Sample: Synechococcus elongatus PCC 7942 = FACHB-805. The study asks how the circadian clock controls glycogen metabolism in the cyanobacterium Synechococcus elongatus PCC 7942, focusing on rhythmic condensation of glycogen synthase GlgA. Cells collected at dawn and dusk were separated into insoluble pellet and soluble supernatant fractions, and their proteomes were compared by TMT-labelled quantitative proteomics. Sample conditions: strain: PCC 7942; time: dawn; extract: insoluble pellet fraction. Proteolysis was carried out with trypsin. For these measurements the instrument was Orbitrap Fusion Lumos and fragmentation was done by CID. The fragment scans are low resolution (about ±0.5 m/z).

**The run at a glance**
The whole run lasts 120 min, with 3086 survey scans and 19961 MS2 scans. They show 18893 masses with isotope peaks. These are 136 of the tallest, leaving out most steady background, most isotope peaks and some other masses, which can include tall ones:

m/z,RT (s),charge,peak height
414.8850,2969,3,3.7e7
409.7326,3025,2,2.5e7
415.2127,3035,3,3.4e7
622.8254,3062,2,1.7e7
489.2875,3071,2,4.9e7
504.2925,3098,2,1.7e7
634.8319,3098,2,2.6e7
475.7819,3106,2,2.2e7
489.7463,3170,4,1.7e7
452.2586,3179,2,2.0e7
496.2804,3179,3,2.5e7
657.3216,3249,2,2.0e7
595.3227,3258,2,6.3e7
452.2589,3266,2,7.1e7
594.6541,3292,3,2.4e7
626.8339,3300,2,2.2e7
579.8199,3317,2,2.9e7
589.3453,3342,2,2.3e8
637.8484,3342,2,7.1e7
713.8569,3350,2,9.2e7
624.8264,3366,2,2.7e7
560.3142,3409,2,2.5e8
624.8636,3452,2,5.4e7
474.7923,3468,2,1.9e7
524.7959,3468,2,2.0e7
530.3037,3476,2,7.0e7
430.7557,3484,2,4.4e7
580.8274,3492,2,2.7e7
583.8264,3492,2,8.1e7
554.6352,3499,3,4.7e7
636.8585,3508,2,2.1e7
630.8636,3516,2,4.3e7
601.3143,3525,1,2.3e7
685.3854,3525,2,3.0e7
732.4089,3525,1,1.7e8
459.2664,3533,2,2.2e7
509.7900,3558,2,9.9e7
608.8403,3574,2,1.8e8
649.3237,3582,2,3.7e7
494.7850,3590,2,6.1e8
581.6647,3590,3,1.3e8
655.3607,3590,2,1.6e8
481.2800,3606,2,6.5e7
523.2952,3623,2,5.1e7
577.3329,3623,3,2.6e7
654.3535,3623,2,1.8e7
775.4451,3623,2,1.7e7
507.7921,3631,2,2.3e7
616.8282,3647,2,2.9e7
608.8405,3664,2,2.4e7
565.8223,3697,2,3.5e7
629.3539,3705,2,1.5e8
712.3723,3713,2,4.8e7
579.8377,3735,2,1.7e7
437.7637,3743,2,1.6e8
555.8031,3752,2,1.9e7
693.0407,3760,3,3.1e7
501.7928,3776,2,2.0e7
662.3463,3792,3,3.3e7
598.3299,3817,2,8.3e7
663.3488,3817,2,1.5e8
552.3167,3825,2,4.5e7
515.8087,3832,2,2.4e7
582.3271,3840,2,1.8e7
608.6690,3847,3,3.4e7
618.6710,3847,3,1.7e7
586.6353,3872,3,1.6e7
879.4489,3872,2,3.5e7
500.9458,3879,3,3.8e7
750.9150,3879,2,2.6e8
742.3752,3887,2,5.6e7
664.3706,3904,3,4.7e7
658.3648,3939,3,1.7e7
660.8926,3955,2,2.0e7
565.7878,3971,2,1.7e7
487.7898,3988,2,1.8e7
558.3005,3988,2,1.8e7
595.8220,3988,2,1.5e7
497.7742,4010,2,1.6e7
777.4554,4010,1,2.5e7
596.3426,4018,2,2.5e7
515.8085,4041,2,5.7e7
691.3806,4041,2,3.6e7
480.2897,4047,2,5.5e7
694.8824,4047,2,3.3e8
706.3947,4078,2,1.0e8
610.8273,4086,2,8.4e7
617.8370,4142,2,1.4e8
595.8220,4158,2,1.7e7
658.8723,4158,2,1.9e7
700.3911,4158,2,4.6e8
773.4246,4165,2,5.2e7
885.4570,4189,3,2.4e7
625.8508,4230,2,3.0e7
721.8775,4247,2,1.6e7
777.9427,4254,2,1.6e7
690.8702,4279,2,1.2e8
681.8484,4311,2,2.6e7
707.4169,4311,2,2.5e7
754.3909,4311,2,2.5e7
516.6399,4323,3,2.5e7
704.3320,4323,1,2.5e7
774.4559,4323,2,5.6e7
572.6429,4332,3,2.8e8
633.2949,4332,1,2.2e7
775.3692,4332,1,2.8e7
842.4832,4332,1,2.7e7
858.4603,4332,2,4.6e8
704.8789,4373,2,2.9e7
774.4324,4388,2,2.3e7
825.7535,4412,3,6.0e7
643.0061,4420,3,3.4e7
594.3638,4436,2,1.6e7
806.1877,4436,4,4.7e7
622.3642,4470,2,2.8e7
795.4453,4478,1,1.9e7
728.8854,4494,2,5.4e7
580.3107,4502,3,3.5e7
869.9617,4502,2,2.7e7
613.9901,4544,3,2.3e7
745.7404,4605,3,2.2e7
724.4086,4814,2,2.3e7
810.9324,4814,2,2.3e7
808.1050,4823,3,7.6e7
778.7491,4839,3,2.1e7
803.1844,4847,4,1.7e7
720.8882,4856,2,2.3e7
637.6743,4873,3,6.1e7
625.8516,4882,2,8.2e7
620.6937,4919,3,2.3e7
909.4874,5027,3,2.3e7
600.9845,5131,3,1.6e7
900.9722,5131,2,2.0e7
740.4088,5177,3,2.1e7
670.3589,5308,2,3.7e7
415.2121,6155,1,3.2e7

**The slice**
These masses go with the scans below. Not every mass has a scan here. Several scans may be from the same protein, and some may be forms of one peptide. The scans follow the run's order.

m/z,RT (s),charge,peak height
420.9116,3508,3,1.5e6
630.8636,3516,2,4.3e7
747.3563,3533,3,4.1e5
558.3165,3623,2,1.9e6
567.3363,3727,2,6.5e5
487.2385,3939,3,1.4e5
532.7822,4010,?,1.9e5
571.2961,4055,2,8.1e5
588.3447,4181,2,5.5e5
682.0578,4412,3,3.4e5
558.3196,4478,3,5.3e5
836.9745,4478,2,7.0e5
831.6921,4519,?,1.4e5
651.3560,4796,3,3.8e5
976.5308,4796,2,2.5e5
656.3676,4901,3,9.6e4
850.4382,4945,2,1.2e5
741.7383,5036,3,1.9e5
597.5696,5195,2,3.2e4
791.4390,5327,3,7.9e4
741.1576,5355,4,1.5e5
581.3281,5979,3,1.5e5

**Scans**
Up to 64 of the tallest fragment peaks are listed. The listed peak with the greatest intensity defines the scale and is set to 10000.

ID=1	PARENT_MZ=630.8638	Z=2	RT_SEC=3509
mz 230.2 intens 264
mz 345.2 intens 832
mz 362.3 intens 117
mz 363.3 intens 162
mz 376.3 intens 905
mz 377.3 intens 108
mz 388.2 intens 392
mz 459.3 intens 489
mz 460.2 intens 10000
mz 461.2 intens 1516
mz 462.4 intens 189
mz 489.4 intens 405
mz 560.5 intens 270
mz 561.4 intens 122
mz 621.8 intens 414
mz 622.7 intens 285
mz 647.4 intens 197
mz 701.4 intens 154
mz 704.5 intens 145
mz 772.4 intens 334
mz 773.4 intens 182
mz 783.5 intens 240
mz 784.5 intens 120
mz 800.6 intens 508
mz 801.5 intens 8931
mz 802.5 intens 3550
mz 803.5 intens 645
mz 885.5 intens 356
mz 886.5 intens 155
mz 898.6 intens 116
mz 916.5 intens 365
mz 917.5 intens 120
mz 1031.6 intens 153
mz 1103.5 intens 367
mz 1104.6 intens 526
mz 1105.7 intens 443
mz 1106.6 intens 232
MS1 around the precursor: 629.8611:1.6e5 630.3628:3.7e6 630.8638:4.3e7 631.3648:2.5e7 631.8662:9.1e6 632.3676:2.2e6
ID: [TMT6plex]-DDPGSAIK[TMT6plex] - almost certain
Fragment assignments: 345.2 = b1, 376.3 = y1, 377.3 = y1 isotope, 460.2 = b2, 461.2 = b2 isotope, 489.4 = y2, 560.5 = y3, 561.4 = y3 isotope, 621.8 = parent-H2O^2, 701.4 = b5, 772.4 = b6, 773.4 = b6 isotope, 783.5 = y6-H2O, 801.5 = y6, 802.5 = y6 isotope, 885.5 = b7, 886.5 = b7 isotope, 898.6 = y7-H2O, 916.5 = y7, 917.5 = y7 isotope

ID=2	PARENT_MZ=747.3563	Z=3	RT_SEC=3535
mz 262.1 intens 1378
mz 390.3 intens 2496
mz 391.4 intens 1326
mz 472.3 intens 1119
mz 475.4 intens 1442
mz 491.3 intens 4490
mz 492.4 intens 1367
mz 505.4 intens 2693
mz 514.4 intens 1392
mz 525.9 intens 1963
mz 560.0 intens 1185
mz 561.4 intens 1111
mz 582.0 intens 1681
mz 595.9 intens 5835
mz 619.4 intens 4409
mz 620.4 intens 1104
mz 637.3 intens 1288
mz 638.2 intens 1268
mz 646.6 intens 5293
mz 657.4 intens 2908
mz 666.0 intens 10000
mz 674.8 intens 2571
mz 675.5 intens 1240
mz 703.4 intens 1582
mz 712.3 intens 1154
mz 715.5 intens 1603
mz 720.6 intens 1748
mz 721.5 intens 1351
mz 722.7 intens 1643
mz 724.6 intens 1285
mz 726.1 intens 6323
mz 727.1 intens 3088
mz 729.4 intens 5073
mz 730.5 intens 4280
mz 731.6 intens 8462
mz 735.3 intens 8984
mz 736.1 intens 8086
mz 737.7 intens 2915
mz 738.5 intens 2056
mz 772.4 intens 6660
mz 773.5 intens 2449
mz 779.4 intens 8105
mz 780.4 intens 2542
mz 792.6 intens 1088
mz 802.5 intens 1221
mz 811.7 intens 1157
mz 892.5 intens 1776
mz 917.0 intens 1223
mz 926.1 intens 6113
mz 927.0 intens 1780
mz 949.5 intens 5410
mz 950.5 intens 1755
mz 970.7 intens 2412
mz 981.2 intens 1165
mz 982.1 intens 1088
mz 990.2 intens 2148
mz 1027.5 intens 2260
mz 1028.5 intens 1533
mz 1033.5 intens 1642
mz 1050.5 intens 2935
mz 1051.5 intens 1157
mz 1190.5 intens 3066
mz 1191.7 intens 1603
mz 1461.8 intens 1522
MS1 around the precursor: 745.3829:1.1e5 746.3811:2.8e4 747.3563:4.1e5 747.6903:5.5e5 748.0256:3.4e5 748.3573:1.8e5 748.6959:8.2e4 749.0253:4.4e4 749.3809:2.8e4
ID: [TMT6plex]-NQGQDPTGYTGLC[Carbamidomethyl]QTQSR - almost certain
Fragment assignments: 262.1 = y2, 390.3 = y3, 472.3 = b2, 475.4 = y8^2, 491.3 = y4, 492.4 = y4 isotope, 514.4 = b8^2, 525.9 = y9^2, 595.9 = b9^2, 619.4 = y5, 620.4 = y5 isotope, 646.6 = b10^2, 657.4 = b4, 666.0 = b11-H2O^2, 674.8 = b11^2, 726.1 = y13-H2O^2, 731.6 = b12^2, 735.3 = y13^2, 772.4 = b5, 773.5 = b5 isotope, 779.4 = y6, 780.4 = y6 isotope, 792.6 = y14^2, 802.5 = b13-H2O^2, 811.7 = b13^2, 892.5 = y7, 917.0 = b15-H2O^2, 926.1 = b15^2, 949.5 = y8, 950.5 = y8 isotope, 970.7 = b7, 981.2 = b16-H2O^2, 990.2 = b16^2, 1027.5 = b8, 1028.5 = b8 isotope, 1033.5 = b17^2 or y9-NH3, 1050.5 = y9, 1051.5 = y9 isotope, 1190.5 = b9, 1191.7 = b9 isotope, 1461.8 = b12

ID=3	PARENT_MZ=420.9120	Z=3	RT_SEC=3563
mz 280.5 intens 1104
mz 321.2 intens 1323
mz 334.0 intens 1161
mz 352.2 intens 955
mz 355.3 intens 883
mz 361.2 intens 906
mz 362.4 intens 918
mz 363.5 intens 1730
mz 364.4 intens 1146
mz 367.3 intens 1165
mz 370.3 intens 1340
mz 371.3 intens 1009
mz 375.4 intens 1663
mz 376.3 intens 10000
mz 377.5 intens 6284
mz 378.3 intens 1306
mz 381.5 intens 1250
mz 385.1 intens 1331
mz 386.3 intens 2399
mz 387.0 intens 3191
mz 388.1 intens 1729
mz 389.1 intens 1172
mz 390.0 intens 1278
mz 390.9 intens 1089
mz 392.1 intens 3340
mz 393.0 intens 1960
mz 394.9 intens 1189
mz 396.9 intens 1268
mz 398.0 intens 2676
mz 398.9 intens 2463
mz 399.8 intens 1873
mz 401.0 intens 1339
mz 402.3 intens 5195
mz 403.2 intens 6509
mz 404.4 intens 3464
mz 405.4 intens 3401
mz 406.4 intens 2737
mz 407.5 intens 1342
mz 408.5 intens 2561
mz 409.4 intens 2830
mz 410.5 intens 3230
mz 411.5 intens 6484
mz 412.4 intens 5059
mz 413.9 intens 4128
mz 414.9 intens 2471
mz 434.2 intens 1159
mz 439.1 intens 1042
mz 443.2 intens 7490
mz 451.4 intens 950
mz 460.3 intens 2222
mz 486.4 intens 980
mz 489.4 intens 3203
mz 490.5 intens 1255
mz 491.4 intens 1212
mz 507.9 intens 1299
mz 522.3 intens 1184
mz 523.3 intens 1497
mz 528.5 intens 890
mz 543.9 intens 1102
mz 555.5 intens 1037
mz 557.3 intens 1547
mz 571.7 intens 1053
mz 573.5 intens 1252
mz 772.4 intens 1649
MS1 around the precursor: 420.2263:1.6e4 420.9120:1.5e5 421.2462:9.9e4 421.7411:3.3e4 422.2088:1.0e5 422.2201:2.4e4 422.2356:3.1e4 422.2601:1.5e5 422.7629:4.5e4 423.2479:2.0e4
Same neutral mass as scan 1, in a different charge state. The peaks in common include that scan's b2, b6, y1 and y2.
ID: [TMT6plex]-DDPGSAIK[TMT6plex] - almost certain
Fragment assignments: 376.3 = y1, 387.0 = b6^2, 443.2 = b7^2, 460.3 = b2, 489.4 = y2, 490.5 = y2 isotope, 557.3 = b3, 772.4 = b6

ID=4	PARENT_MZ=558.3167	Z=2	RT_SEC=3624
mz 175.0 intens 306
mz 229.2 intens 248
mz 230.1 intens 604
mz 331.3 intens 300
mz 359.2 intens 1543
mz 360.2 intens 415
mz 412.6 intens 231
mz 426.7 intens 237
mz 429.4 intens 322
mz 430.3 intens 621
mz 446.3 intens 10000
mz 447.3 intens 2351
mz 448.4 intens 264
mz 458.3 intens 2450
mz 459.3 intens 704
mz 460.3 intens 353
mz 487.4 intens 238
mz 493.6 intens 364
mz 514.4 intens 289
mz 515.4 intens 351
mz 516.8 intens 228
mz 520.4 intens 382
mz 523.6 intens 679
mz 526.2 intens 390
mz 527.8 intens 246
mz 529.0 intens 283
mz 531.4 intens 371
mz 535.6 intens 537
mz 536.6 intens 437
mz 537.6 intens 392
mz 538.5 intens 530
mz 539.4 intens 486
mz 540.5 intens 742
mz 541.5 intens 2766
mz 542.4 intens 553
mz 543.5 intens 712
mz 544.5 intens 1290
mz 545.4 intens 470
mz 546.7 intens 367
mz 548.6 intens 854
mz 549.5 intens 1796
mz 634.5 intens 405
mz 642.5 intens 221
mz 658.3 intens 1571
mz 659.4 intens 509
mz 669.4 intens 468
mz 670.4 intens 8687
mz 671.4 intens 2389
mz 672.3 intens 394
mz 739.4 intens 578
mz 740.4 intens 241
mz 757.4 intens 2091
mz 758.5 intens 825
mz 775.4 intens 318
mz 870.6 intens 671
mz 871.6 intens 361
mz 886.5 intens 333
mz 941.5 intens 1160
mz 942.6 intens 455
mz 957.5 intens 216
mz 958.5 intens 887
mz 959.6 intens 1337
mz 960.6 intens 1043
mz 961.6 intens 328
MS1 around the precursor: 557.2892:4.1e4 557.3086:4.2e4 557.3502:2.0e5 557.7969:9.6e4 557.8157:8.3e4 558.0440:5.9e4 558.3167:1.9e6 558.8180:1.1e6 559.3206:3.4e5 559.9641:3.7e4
ID: [TMT6plex]-EVPN[Deamidated]SLAR - about even
Fragment assignments: 229.2 = y2-NH3, 331.3 = a1, 359.2 = b1 or y3, 430.3 = a2, 446.3 = y4, 447.3 = y4 isotope, 458.3 = b2, 459.3 = b2 isotope, 549.5 = parent-H2O^2, 658.3 = y6, 659.4 = y6 isotope, 670.4 = b4, 671.4 = b4 isotope, 757.4 = y7 or b5, 870.6 = b6, 871.6 = b6 isotope, 941.5 = b7, 942.6 = b7 isotope

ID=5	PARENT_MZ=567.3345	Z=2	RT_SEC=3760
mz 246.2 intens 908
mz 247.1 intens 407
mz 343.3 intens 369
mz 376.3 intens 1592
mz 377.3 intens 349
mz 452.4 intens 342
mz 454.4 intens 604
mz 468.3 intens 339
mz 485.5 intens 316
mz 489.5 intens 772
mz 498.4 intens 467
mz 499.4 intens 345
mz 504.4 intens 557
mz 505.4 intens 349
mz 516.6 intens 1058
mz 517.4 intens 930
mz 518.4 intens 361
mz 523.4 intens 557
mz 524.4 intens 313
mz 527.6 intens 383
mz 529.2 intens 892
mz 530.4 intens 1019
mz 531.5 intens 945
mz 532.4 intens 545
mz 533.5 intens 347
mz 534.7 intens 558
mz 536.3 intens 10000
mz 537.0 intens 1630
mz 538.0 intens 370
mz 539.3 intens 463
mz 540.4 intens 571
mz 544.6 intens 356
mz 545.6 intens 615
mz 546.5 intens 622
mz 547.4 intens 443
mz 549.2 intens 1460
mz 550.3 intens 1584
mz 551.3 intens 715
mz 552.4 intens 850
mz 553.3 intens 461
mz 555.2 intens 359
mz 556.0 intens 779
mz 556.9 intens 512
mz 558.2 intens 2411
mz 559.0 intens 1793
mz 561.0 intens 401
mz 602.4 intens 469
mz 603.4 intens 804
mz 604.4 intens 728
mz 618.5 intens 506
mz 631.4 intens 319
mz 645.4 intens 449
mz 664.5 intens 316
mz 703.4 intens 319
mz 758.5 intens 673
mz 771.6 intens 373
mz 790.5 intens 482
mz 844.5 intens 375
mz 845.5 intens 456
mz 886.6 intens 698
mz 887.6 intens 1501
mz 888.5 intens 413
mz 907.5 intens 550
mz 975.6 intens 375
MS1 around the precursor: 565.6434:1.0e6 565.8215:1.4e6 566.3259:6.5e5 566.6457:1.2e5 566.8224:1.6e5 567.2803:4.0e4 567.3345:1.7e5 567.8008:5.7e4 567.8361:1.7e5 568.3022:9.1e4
ID: LLSSDELK[TMT6plex] - highly likely
Fragment assignments: 376.3 = y1, 377.3 = y1 isotope, 489.5 = y2, 498.4 = b5-H2O, 516.6 = b5, 558.2 = parent-H2O^2, 618.5 = y3, 645.4 = b6, 758.5 = b7, 907.5 = y6

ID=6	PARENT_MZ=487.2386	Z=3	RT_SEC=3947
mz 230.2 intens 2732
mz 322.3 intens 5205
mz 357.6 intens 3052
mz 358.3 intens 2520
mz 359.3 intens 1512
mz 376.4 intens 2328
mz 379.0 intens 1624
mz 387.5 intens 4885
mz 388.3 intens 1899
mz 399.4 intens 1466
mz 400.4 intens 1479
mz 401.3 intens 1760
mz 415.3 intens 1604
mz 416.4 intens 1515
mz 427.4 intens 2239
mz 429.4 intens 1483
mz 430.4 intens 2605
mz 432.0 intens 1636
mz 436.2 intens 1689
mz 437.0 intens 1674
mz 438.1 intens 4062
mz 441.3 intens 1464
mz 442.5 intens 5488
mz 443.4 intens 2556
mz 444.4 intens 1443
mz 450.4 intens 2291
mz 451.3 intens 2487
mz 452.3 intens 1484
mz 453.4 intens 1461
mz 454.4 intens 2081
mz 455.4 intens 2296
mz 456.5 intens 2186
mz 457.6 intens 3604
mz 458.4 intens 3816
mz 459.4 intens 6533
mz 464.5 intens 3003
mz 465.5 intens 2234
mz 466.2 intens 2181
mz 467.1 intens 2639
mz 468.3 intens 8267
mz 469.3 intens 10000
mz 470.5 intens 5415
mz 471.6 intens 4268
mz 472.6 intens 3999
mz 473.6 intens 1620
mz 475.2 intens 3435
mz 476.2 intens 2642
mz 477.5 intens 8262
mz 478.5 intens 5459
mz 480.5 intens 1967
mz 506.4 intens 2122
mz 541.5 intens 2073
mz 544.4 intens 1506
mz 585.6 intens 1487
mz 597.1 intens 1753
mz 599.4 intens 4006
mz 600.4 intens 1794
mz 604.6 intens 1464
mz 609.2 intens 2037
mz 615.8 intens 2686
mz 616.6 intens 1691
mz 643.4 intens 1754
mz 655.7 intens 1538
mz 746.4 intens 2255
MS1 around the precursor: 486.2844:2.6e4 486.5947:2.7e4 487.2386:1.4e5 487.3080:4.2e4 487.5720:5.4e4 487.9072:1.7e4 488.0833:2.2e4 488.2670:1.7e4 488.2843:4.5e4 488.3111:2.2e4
ID: [TMT6plex]-FEHAFYC[Carbamidomethyl]TR - highly likely
Fragment assignments: 322.3 = b3^2, 357.6 = b4^2, 436.2 = y3, 477.5 = y7^2, 506.4 = b2, 599.4 = y4, 600.4 = y4 isotope, 643.4 = b3 or b8^2, 746.4 = y5

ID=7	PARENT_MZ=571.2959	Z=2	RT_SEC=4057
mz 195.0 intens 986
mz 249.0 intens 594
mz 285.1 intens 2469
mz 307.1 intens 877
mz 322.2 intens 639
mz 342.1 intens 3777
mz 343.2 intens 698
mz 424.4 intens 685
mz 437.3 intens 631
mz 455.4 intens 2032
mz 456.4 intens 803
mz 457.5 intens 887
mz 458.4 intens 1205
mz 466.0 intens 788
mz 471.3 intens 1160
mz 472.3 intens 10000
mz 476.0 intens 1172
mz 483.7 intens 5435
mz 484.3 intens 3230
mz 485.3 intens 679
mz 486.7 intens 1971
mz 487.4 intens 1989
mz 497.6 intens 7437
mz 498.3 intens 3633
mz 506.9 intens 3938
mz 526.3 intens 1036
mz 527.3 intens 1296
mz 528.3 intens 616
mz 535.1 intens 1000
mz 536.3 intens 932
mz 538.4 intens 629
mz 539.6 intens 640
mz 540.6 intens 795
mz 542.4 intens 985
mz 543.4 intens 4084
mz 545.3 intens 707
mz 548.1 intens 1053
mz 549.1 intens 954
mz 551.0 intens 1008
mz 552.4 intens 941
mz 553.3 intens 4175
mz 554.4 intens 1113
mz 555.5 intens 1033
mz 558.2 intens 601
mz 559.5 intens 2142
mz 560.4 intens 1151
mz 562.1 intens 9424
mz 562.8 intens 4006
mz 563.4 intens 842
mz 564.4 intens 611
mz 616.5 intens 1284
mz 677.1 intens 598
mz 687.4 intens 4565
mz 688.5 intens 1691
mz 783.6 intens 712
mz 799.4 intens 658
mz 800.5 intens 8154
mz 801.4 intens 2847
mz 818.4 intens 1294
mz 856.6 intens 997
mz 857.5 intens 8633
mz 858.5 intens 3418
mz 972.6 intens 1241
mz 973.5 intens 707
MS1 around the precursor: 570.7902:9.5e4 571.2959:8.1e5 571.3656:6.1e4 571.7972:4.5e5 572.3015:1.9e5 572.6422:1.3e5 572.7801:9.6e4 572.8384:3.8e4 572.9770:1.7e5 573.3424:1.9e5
ID: [TMT6plex]-EWAAIGHE - almost certain
Fragment assignments: 285.1 = y2, 342.1 = y3, 437.3 = y4-H2O, 455.4 = y4, 456.4 = y4 isotope, 526.3 = y5, 527.3 = b2-H2O, 545.3 = b2, 562.1 = parent-H2O^2, 616.5 = b3, 687.4 = b4, 688.5 = b4 isotope, 800.5 = b5, 801.4 = b5 isotope, 857.5 = b6, 858.5 = b6 isotope

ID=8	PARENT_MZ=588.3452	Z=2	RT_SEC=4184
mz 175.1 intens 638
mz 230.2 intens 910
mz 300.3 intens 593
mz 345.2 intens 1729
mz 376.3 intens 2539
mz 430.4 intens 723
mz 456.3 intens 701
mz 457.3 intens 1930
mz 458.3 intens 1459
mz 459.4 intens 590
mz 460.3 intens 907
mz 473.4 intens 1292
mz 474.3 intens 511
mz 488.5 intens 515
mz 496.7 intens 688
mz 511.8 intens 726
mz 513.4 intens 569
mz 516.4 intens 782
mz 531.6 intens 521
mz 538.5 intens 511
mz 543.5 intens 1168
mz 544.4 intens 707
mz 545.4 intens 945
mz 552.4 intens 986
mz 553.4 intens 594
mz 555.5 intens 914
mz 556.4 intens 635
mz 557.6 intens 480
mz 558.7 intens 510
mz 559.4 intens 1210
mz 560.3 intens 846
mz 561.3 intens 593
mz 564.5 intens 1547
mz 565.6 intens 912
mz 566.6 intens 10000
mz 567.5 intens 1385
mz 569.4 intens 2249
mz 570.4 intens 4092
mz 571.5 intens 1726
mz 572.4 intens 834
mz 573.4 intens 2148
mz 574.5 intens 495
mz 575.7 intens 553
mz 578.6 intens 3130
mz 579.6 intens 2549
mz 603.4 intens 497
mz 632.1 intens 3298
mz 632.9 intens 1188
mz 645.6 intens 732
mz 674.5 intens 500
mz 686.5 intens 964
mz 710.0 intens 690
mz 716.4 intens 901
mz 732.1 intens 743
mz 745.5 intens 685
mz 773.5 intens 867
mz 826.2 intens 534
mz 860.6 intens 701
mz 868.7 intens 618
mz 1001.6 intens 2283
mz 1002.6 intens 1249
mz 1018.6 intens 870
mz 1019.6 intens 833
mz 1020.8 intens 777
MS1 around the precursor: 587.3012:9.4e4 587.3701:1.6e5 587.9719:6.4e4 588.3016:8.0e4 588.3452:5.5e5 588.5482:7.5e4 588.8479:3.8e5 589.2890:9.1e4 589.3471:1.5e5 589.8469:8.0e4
ID: [TMT6plex]-TEILSLDR - highly likely
Fragment assignments: 175.1 = y1, 460.3 = b2, 545.4 = a3, 555.5 = b3-H2O, 573.4 = b3, 574.5 = b3 isotope, 603.4 = y5, 686.5 = b4, 716.4 = y6, 745.5 = a5, 773.5 = b5, 868.7 = b6-H2O, 1001.6 = b7, 1002.6 = b7 isotope

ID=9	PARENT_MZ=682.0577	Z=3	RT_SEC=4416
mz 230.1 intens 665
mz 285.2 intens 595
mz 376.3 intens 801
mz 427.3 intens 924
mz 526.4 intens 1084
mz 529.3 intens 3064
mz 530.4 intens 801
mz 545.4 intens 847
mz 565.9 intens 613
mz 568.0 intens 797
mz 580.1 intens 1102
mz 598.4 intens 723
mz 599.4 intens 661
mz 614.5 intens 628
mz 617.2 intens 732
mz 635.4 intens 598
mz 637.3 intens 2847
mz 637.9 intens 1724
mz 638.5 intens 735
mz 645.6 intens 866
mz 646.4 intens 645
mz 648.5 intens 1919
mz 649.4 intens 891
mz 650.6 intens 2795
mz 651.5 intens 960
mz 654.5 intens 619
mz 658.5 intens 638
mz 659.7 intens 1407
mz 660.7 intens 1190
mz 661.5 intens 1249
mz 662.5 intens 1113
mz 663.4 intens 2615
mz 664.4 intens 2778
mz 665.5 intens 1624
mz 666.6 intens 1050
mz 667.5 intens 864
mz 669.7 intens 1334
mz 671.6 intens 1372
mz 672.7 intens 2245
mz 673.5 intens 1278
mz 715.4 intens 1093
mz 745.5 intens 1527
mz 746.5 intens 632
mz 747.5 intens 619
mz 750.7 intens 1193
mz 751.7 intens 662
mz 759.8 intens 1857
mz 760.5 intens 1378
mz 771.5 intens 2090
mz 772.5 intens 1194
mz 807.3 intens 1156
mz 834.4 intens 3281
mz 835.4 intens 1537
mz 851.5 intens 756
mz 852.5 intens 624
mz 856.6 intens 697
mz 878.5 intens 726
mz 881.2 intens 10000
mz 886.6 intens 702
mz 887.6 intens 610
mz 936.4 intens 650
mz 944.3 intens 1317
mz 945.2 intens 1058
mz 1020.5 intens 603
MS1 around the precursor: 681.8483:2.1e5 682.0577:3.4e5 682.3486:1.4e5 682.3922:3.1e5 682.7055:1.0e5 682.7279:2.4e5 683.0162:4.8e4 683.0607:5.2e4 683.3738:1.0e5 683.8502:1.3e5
ID: [TMT6plex]-LTVSDRQEDLILVASR - highly likely
Fragment assignments: 545.4 = y5, 580.1 = b8^2, 637.3 = b9^2, 650.6 = y11^2, 658.5 = y6, 745.5 = b5, 746.5 = b5 isotope, 750.7 = b11^2, 771.5 = y7, 772.5 = y7 isotope, 807.3 = b12^2, 851.5 = y15^2, 856.6 = b13^2, 886.6 = y8

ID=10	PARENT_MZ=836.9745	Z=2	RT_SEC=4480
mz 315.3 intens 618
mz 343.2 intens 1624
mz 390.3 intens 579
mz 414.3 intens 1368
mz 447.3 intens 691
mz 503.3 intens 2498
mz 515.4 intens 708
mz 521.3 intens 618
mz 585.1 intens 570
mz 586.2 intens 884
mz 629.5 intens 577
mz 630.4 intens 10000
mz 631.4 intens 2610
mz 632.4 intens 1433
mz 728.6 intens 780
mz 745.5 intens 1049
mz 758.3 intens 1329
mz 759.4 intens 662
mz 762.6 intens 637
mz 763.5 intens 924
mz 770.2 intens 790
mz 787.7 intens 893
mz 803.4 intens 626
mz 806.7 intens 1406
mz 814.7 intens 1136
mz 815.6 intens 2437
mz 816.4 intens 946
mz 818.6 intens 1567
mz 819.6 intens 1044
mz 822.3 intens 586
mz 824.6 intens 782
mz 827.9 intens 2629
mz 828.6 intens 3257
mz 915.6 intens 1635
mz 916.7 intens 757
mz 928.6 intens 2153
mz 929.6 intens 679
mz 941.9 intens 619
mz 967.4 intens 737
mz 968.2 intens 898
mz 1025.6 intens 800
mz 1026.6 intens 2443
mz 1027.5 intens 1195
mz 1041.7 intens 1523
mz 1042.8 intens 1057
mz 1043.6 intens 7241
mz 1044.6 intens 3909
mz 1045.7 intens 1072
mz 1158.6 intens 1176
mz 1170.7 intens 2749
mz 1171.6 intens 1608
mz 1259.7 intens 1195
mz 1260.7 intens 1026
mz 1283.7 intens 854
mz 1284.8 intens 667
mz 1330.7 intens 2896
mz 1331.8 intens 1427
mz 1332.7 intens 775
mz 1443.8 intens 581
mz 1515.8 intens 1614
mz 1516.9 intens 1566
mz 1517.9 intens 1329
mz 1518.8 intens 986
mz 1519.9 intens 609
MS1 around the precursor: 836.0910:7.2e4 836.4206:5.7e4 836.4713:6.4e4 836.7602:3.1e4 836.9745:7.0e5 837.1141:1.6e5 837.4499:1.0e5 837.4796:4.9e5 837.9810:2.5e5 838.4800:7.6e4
ID: [TMT6plex]-LATDQGLLEISQR - almost certain
Fragment assignments: 315.3 = a1, 343.2 = b1, 390.3 = y3, 414.3 = b2, 503.3 = y4, 515.4 = b3, 630.4 = b4, 631.4 = b4 isotope, 632.4 = y5, 745.5 = y6, 758.3 = b5, 759.4 = b5 isotope, 827.9 = parent-H2O^2, 915.6 = y8, 916.7 = y8 isotope, 928.6 = b7, 929.6 = b7 isotope, 1025.6 = y9-H2O, 1026.6 = y9-NH3, 1027.5 = y9-NH3 isotope, 1041.7 = b8, 1042.8 = b8 isotope, 1043.6 = y9, 1044.6 = y9 isotope, 1158.6 = y10, 1170.7 = b9, 1171.6 = b9 isotope, 1259.7 = y11, 1260.7 = y11 isotope, 1283.7 = b10, 1284.8 = b10 isotope, 1330.7 = y12, 1331.8 = y12 isotope

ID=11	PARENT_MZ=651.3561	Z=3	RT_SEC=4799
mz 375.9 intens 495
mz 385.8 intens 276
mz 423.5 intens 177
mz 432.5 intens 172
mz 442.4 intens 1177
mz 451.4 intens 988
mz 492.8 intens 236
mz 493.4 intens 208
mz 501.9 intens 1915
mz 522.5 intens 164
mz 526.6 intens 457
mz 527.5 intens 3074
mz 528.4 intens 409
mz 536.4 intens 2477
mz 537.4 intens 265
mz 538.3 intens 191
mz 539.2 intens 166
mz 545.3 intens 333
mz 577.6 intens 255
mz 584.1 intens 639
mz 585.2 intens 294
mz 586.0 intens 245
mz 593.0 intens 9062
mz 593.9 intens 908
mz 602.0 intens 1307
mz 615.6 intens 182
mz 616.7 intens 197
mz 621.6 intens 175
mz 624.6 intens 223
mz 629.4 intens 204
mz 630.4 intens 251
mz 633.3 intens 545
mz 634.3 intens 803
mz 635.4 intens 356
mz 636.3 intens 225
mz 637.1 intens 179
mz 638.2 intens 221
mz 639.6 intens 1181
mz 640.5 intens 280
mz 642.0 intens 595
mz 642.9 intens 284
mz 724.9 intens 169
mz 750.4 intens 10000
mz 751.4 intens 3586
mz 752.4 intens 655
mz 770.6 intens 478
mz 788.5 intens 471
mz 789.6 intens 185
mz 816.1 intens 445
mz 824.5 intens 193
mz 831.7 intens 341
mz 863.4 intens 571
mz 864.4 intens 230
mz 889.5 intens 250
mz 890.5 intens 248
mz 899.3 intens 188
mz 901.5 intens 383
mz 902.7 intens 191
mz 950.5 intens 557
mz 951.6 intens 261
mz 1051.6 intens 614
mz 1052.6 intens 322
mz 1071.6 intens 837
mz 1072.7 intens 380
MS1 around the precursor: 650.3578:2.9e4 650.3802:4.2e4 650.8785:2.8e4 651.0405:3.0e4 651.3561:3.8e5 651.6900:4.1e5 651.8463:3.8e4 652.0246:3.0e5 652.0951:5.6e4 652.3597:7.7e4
ID: [TMT6plex]-LSEQTITSLPDSYLR - almost certain
Fragment assignments: 451.4 = y3, 501.9 = b7^2, 536.4 = b8-H2O^2, 545.3 = b8^2, 593.0 = b9-H2O^2, 602.0 = b9^2, 750.4 = y6, 788.5 = b5, 789.6 = b5 isotope, 863.4 = y7, 864.4 = y7 isotope, 889.5 = b14^2, 901.5 = b6, 902.7 = b6 isotope, 950.5 = y8, 951.6 = y8 isotope, 1051.6 = y9, 1052.6 = y9 isotope, 1071.6 = b8-H2O

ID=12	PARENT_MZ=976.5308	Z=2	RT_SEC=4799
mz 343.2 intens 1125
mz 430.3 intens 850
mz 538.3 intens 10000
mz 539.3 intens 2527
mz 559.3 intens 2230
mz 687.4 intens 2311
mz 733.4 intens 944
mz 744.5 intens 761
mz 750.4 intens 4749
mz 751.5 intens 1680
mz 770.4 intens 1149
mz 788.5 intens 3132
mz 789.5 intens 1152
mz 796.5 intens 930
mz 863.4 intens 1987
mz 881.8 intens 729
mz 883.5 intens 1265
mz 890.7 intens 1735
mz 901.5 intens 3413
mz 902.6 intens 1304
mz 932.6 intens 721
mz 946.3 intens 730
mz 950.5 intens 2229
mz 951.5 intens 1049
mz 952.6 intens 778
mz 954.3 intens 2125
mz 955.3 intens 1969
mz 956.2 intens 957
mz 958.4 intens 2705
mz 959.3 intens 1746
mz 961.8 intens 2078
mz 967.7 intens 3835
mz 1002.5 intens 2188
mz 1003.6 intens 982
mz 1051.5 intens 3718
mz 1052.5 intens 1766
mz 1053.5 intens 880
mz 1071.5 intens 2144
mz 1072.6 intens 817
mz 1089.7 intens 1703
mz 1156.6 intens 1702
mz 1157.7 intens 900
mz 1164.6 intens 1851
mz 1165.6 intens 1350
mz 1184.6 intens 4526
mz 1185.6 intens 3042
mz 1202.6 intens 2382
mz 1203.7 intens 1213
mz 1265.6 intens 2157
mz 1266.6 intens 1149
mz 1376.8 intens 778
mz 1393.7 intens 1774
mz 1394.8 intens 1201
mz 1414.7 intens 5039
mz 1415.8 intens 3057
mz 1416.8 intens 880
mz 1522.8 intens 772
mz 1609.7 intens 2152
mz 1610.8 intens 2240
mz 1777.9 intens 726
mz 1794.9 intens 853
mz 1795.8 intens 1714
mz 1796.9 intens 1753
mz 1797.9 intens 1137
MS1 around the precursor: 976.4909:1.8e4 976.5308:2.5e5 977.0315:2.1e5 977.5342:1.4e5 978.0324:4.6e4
Same neutral mass as scan 11, at another charge and at about the same time. Shared peaks include that scan's b5, b6, y6, y7, y8 and y9.
ID: [TMT6plex]-LSEQTITSLPDSYLR - almost certain
Fragment assignments: 343.2 = b1, 430.3 = b2, 538.3 = y4, 539.3 = y4 isotope, 559.3 = b3, 687.4 = b4, 733.4 = y6-NH3, 750.4 = y6, 751.5 = y6 isotope, 770.4 = b5-H2O, 788.5 = b5, 789.5 = b5 isotope, 796.5 = y14-H2O^2, 863.4 = y7, 883.5 = b6-H2O, 901.5 = b6, 902.6 = b6 isotope, 932.6 = y8-H2O, 950.5 = y8, 951.5 = y8 isotope, 967.7 = parent-H2O^2, 1002.5 = b7, 1003.6 = b7 isotope, 1051.5 = y9, 1052.5 = y9 isotope, 1071.5 = b8-H2O, 1089.7 = b8, 1164.6 = y10, 1165.6 = y10 isotope, 1184.6 = b9-H2O, 1185.6 = b9-H2O isotope, 1202.6 = b9, 1203.7 = b9 isotope, 1265.6 = y11, 1266.6 = y11 isotope, 1376.8 = y12-NH3, 1393.7 = y12, 1394.8 = y12 isotope, 1414.7 = b11, 1415.8 = b11 isotope, 1522.8 = y13, 1609.7 = y14, 1610.8 = y14 isotope, 1777.9 = b14

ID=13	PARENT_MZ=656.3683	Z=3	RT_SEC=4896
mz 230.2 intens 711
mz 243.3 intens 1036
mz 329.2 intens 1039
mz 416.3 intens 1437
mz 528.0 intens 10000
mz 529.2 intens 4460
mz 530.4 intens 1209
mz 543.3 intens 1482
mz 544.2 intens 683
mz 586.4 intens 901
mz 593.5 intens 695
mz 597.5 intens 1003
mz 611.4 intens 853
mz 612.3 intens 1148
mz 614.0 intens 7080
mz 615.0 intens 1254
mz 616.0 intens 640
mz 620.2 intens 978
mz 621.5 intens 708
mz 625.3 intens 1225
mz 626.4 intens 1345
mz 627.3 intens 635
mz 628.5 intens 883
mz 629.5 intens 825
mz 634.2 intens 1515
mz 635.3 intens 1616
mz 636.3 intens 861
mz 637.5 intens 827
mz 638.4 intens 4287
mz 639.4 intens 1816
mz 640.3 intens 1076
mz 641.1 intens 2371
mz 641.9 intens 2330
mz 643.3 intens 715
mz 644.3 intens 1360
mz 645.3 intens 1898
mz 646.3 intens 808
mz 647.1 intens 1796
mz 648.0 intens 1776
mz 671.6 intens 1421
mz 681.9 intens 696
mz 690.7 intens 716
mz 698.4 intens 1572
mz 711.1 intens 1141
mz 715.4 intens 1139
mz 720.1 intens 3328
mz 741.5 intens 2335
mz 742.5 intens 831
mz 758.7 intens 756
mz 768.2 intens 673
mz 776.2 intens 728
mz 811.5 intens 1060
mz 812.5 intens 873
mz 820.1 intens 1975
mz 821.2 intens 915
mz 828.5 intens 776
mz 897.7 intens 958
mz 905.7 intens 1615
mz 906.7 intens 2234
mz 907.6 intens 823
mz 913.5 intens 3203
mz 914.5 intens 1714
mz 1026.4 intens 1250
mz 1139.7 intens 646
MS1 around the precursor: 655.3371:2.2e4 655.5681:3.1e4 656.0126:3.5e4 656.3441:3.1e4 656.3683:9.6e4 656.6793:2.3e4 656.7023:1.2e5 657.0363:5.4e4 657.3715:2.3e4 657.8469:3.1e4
ID: no reliable match

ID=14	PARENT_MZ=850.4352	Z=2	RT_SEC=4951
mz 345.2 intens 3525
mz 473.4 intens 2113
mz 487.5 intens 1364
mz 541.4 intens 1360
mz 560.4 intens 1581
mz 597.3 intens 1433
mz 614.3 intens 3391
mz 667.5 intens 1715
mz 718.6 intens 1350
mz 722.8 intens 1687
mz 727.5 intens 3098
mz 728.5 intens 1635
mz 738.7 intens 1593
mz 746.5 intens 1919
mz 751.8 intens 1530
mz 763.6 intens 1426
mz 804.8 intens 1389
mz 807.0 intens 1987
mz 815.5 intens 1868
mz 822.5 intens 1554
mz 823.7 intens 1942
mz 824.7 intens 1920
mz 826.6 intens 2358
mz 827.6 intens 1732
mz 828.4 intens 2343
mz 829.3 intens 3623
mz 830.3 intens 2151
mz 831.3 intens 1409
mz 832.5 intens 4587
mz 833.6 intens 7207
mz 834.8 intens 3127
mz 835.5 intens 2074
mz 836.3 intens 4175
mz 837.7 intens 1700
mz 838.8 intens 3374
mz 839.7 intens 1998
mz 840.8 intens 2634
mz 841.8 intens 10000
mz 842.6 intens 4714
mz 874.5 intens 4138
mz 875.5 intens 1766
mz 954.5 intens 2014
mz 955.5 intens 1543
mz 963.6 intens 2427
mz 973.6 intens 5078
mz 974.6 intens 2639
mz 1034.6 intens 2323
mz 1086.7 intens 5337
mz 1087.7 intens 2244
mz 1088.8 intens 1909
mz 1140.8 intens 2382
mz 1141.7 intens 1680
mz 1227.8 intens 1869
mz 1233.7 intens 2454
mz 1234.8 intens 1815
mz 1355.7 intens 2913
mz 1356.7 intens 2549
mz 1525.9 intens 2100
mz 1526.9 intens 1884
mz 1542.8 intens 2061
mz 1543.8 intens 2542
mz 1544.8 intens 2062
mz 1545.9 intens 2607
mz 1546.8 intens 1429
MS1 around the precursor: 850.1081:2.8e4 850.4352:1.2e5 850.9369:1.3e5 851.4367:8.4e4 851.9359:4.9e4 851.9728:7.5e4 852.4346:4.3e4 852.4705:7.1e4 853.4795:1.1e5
ID: [TMT6plex]-DQSWQVIFYER - almost certain
Fragment assignments: 345.2 = b1, 473.4 = b2, 560.4 = b3, 597.3 = y4-NH3, 614.3 = y4, 727.5 = y5, 746.5 = b4, 826.6 = y6, 841.8 = parent-H2O^2, 874.5 = b5, 875.5 = b5 isotope, 954.5 = y7, 973.6 = b6, 974.6 = b6 isotope, 1086.7 = b7, 1087.7 = b7 isotope, 1140.8 = y8, 1141.7 = y8 isotope, 1227.8 = y9, 1233.7 = b8, 1234.8 = b8 isotope, 1355.7 = y10, 1356.7 = y10 isotope, 1525.9 = b10, 1526.9 = b10 isotope

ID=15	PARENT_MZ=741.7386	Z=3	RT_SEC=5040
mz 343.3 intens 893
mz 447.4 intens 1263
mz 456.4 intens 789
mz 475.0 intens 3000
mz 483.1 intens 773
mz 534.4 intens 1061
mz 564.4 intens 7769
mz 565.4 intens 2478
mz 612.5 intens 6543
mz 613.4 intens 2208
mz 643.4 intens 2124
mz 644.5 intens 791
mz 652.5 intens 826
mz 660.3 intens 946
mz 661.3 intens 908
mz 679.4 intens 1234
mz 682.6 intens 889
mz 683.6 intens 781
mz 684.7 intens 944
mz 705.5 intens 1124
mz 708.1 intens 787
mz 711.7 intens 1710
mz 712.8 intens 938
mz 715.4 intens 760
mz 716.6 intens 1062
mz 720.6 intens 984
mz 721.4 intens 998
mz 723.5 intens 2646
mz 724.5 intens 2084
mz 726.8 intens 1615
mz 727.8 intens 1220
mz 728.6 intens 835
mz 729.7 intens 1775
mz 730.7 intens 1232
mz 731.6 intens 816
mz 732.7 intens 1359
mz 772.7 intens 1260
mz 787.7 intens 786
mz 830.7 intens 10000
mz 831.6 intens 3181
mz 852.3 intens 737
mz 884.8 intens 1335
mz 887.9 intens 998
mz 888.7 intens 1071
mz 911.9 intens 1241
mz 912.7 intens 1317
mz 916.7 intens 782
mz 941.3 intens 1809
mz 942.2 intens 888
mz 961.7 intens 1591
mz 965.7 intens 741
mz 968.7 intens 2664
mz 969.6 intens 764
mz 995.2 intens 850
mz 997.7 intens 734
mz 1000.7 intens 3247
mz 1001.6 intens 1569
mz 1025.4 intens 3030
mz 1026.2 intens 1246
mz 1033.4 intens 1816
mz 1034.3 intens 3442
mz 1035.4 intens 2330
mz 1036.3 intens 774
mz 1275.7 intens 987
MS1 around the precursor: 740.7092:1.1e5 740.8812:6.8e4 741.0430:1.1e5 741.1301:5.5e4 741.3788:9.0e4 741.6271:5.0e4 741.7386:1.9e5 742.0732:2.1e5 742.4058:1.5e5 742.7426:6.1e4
ID: [TMT6plex]-LITSQLDC[Carbamidomethyl]DRLDYLLR - almost certain
Fragment assignments: 343.3 = b1, 456.4 = b2, 475.0 = y7^2, 564.4 = y4, 565.4 = y4 isotope, 612.5 = y9^2, 679.4 = y5, 716.6 = b10^2, 726.8 = y11^2, 772.7 = b5 or b11^2, 830.7 = b12^2, 884.8 = y14^2, 911.9 = b13^2, 941.3 = y15^2, 968.7 = b14^2, 1000.7 = b7, 1001.6 = b7 isotope, 1025.4 = b15^2, 1275.7 = b9

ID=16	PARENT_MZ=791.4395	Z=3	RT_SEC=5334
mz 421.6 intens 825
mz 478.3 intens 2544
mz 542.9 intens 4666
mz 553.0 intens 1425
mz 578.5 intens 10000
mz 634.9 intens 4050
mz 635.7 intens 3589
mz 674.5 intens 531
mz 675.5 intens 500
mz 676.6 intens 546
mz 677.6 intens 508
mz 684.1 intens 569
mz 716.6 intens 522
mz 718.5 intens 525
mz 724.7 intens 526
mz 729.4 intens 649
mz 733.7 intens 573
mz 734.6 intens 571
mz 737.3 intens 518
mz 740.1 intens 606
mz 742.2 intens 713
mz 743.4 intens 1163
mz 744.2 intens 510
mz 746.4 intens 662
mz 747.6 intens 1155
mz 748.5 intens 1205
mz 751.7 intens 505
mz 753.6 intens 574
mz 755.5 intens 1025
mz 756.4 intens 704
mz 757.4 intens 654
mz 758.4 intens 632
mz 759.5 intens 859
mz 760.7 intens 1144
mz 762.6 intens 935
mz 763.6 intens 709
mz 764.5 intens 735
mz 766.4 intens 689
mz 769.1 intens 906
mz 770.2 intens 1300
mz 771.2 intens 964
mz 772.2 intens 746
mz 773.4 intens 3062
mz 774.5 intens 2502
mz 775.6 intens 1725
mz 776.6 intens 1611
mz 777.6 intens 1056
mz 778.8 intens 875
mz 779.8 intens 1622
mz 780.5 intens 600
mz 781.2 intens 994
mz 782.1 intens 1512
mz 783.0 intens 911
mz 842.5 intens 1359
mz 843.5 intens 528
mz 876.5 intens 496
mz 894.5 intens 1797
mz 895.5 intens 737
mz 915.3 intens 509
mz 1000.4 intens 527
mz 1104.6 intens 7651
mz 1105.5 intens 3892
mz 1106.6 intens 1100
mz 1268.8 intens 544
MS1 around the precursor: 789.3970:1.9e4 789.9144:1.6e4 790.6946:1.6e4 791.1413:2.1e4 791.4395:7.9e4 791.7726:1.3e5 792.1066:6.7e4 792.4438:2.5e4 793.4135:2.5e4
ID: [TMT6plex]-ASQVGAVIEALPLPATTSFDR - about even
Fragment assignments: 478.3 = b8^2, 542.9 = b9^2, 553.0 = y10^2, 578.5 = b10^2, 634.9 = b11^2, 674.5 = b12-H2O^2, 740.1 = b13^2, 743.4 = b6, 744.2 = b6 isotope, 842.5 = b7, 843.5 = b7 isotope, 876.5 = y8-H2O, 894.5 = y8, 895.5 = y8 isotope, 1104.6 = y10, 1105.5 = y10 isotope, 1268.8 = b11

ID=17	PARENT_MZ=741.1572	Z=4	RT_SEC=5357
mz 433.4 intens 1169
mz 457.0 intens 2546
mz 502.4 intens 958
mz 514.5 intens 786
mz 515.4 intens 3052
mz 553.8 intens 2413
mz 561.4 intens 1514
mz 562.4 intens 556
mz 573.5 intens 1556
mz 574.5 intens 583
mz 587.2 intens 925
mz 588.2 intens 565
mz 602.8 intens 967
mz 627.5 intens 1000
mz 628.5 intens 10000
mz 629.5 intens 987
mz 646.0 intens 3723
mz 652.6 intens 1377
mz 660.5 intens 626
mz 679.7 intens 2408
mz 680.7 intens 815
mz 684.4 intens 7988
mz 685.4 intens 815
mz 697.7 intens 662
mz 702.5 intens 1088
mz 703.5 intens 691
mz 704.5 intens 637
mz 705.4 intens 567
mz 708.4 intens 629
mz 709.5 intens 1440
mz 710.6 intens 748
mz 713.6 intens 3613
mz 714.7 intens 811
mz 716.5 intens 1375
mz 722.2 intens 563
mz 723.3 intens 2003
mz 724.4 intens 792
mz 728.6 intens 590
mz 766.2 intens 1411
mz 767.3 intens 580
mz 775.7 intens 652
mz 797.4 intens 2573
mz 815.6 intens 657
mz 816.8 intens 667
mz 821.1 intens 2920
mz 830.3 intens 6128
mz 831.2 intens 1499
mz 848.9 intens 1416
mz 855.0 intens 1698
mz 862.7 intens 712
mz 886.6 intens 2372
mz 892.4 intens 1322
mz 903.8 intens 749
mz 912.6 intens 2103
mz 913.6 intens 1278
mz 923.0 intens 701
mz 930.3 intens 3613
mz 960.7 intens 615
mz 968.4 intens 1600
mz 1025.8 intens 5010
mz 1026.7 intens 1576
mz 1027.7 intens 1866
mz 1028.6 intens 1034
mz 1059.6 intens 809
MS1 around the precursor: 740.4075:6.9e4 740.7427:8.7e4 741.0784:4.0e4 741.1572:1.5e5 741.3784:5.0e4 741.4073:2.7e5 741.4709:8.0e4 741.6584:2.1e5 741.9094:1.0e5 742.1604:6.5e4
ID: [TMT6plex]-IYHDPLHGAIALQFEDPLEATLIR - almost certain
Fragment assignments: 457.0 = y8^2, 502.4 = y4, 514.5 = y9^2, 573.5 = y5, 574.5 = y5 isotope, 646.0 = b15^3, 652.6 = y11^2, 684.4 = b16^3 or y6-H2O, 702.5 = y6, 709.5 = b11^2, 716.5 = y12^2 or b17^3, 766.2 = b12^2, 797.4 = y7-H2O or b19^3, 815.6 = y7, 821.1 = b13-H2O^2 or b20^3, 830.3 = b13^2, 903.8 = b14^2, 912.6 = y8, 913.6 = y8 isotope, 930.3 = b23^3, 968.4 = b15^2 or b6, 1025.8 = b16^2, 1027.7 = y9, 1028.6 = y9 isotope

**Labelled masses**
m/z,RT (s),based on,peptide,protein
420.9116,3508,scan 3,[TMT6plex]-DDPGSAIK[TMT6plex],rplJ
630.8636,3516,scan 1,[TMT6plex]-DDPGSAIK[TMT6plex],rplJ
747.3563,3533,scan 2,[TMT6plex]-NQGQDPTGYTGLC[Carbamidomethyl]QTQSR,Metal dependent phosphohydrolase (Q31KR0)
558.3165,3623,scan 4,[TMT6plex]-EVPN[Deamidated]SLAR (uncertain),"rplJ, if the peptide is right"
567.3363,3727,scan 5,LLSSDELK[TMT6plex],rplJ
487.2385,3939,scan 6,[TMT6plex]-FEHAFYC[Carbamidomethyl]TR,sat
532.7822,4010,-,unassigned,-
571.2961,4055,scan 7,[TMT6plex]-EWAAIGHE,Uncharacterized protein (Q31RT3)
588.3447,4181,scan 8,[TMT6plex]-TEILSLDR,thiL
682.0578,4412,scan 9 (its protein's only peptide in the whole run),[TMT6plex]-LTVSDRQEDLILVASR,inositol-phosphate phosphatase (Q31RW4) (rests on one peptide)
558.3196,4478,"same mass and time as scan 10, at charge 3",[TMT6plex]-LATDQGLLEISQR,Metal dependent phosphohydrolase (Q31KR0)
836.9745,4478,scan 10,[TMT6plex]-LATDQGLLEISQR,Metal dependent phosphohydrolase (Q31KR0)
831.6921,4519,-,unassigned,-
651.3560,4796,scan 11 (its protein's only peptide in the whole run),[TMT6plex]-LSEQTITSLPDSYLR,CheW protein (Q31PX9) (rests on one peptide)
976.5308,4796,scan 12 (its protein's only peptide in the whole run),[TMT6plex]-LSEQTITSLPDSYLR,CheW protein (Q31PX9) (rests on one peptide)
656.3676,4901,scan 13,unassigned,-
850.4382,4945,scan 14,[TMT6plex]-DQSWQVIFYER,Uncharacterized protein (Q31RT3)
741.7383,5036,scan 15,[TMT6plex]-LITSQLDC[Carbamidomethyl]DRLDYLLR,Metal dependent phosphohydrolase (Q31KR0)
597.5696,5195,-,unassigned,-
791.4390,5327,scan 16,[TMT6plex]-ASQVGAVIEALPLPATTSFDR (uncertain),"thiL, if the peptide is right"
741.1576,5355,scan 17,[TMT6plex]-IYHDPLHGAIALQFEDPLEATLIR,Metal dependent phosphohydrolase (Q31KR0)
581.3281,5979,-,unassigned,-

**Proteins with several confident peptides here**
- Scans 1, 3 and 5: 2 peptides of Large ribosomal subunit protein uL10 (rplJ, Q31QK5). These scans cover residues 88-95 and 118-125 of its 175 residues. Scan 4 may belong here too.
- Scans 2, 10, 15 and 17: 4 peptides of Metal dependent phosphohydrolase (Synpcc7942_2329, Q31KR0). These scans cover residues 8-31, 164-179, 348-365 and 376-388 of its 424 residues.
- Scans 7 and 14: 2 peptides of Uncharacterized protein (Synpcc7942_0204, Q31RT3). These scans cover residues 48-58 and 147-154 of its 154 residues.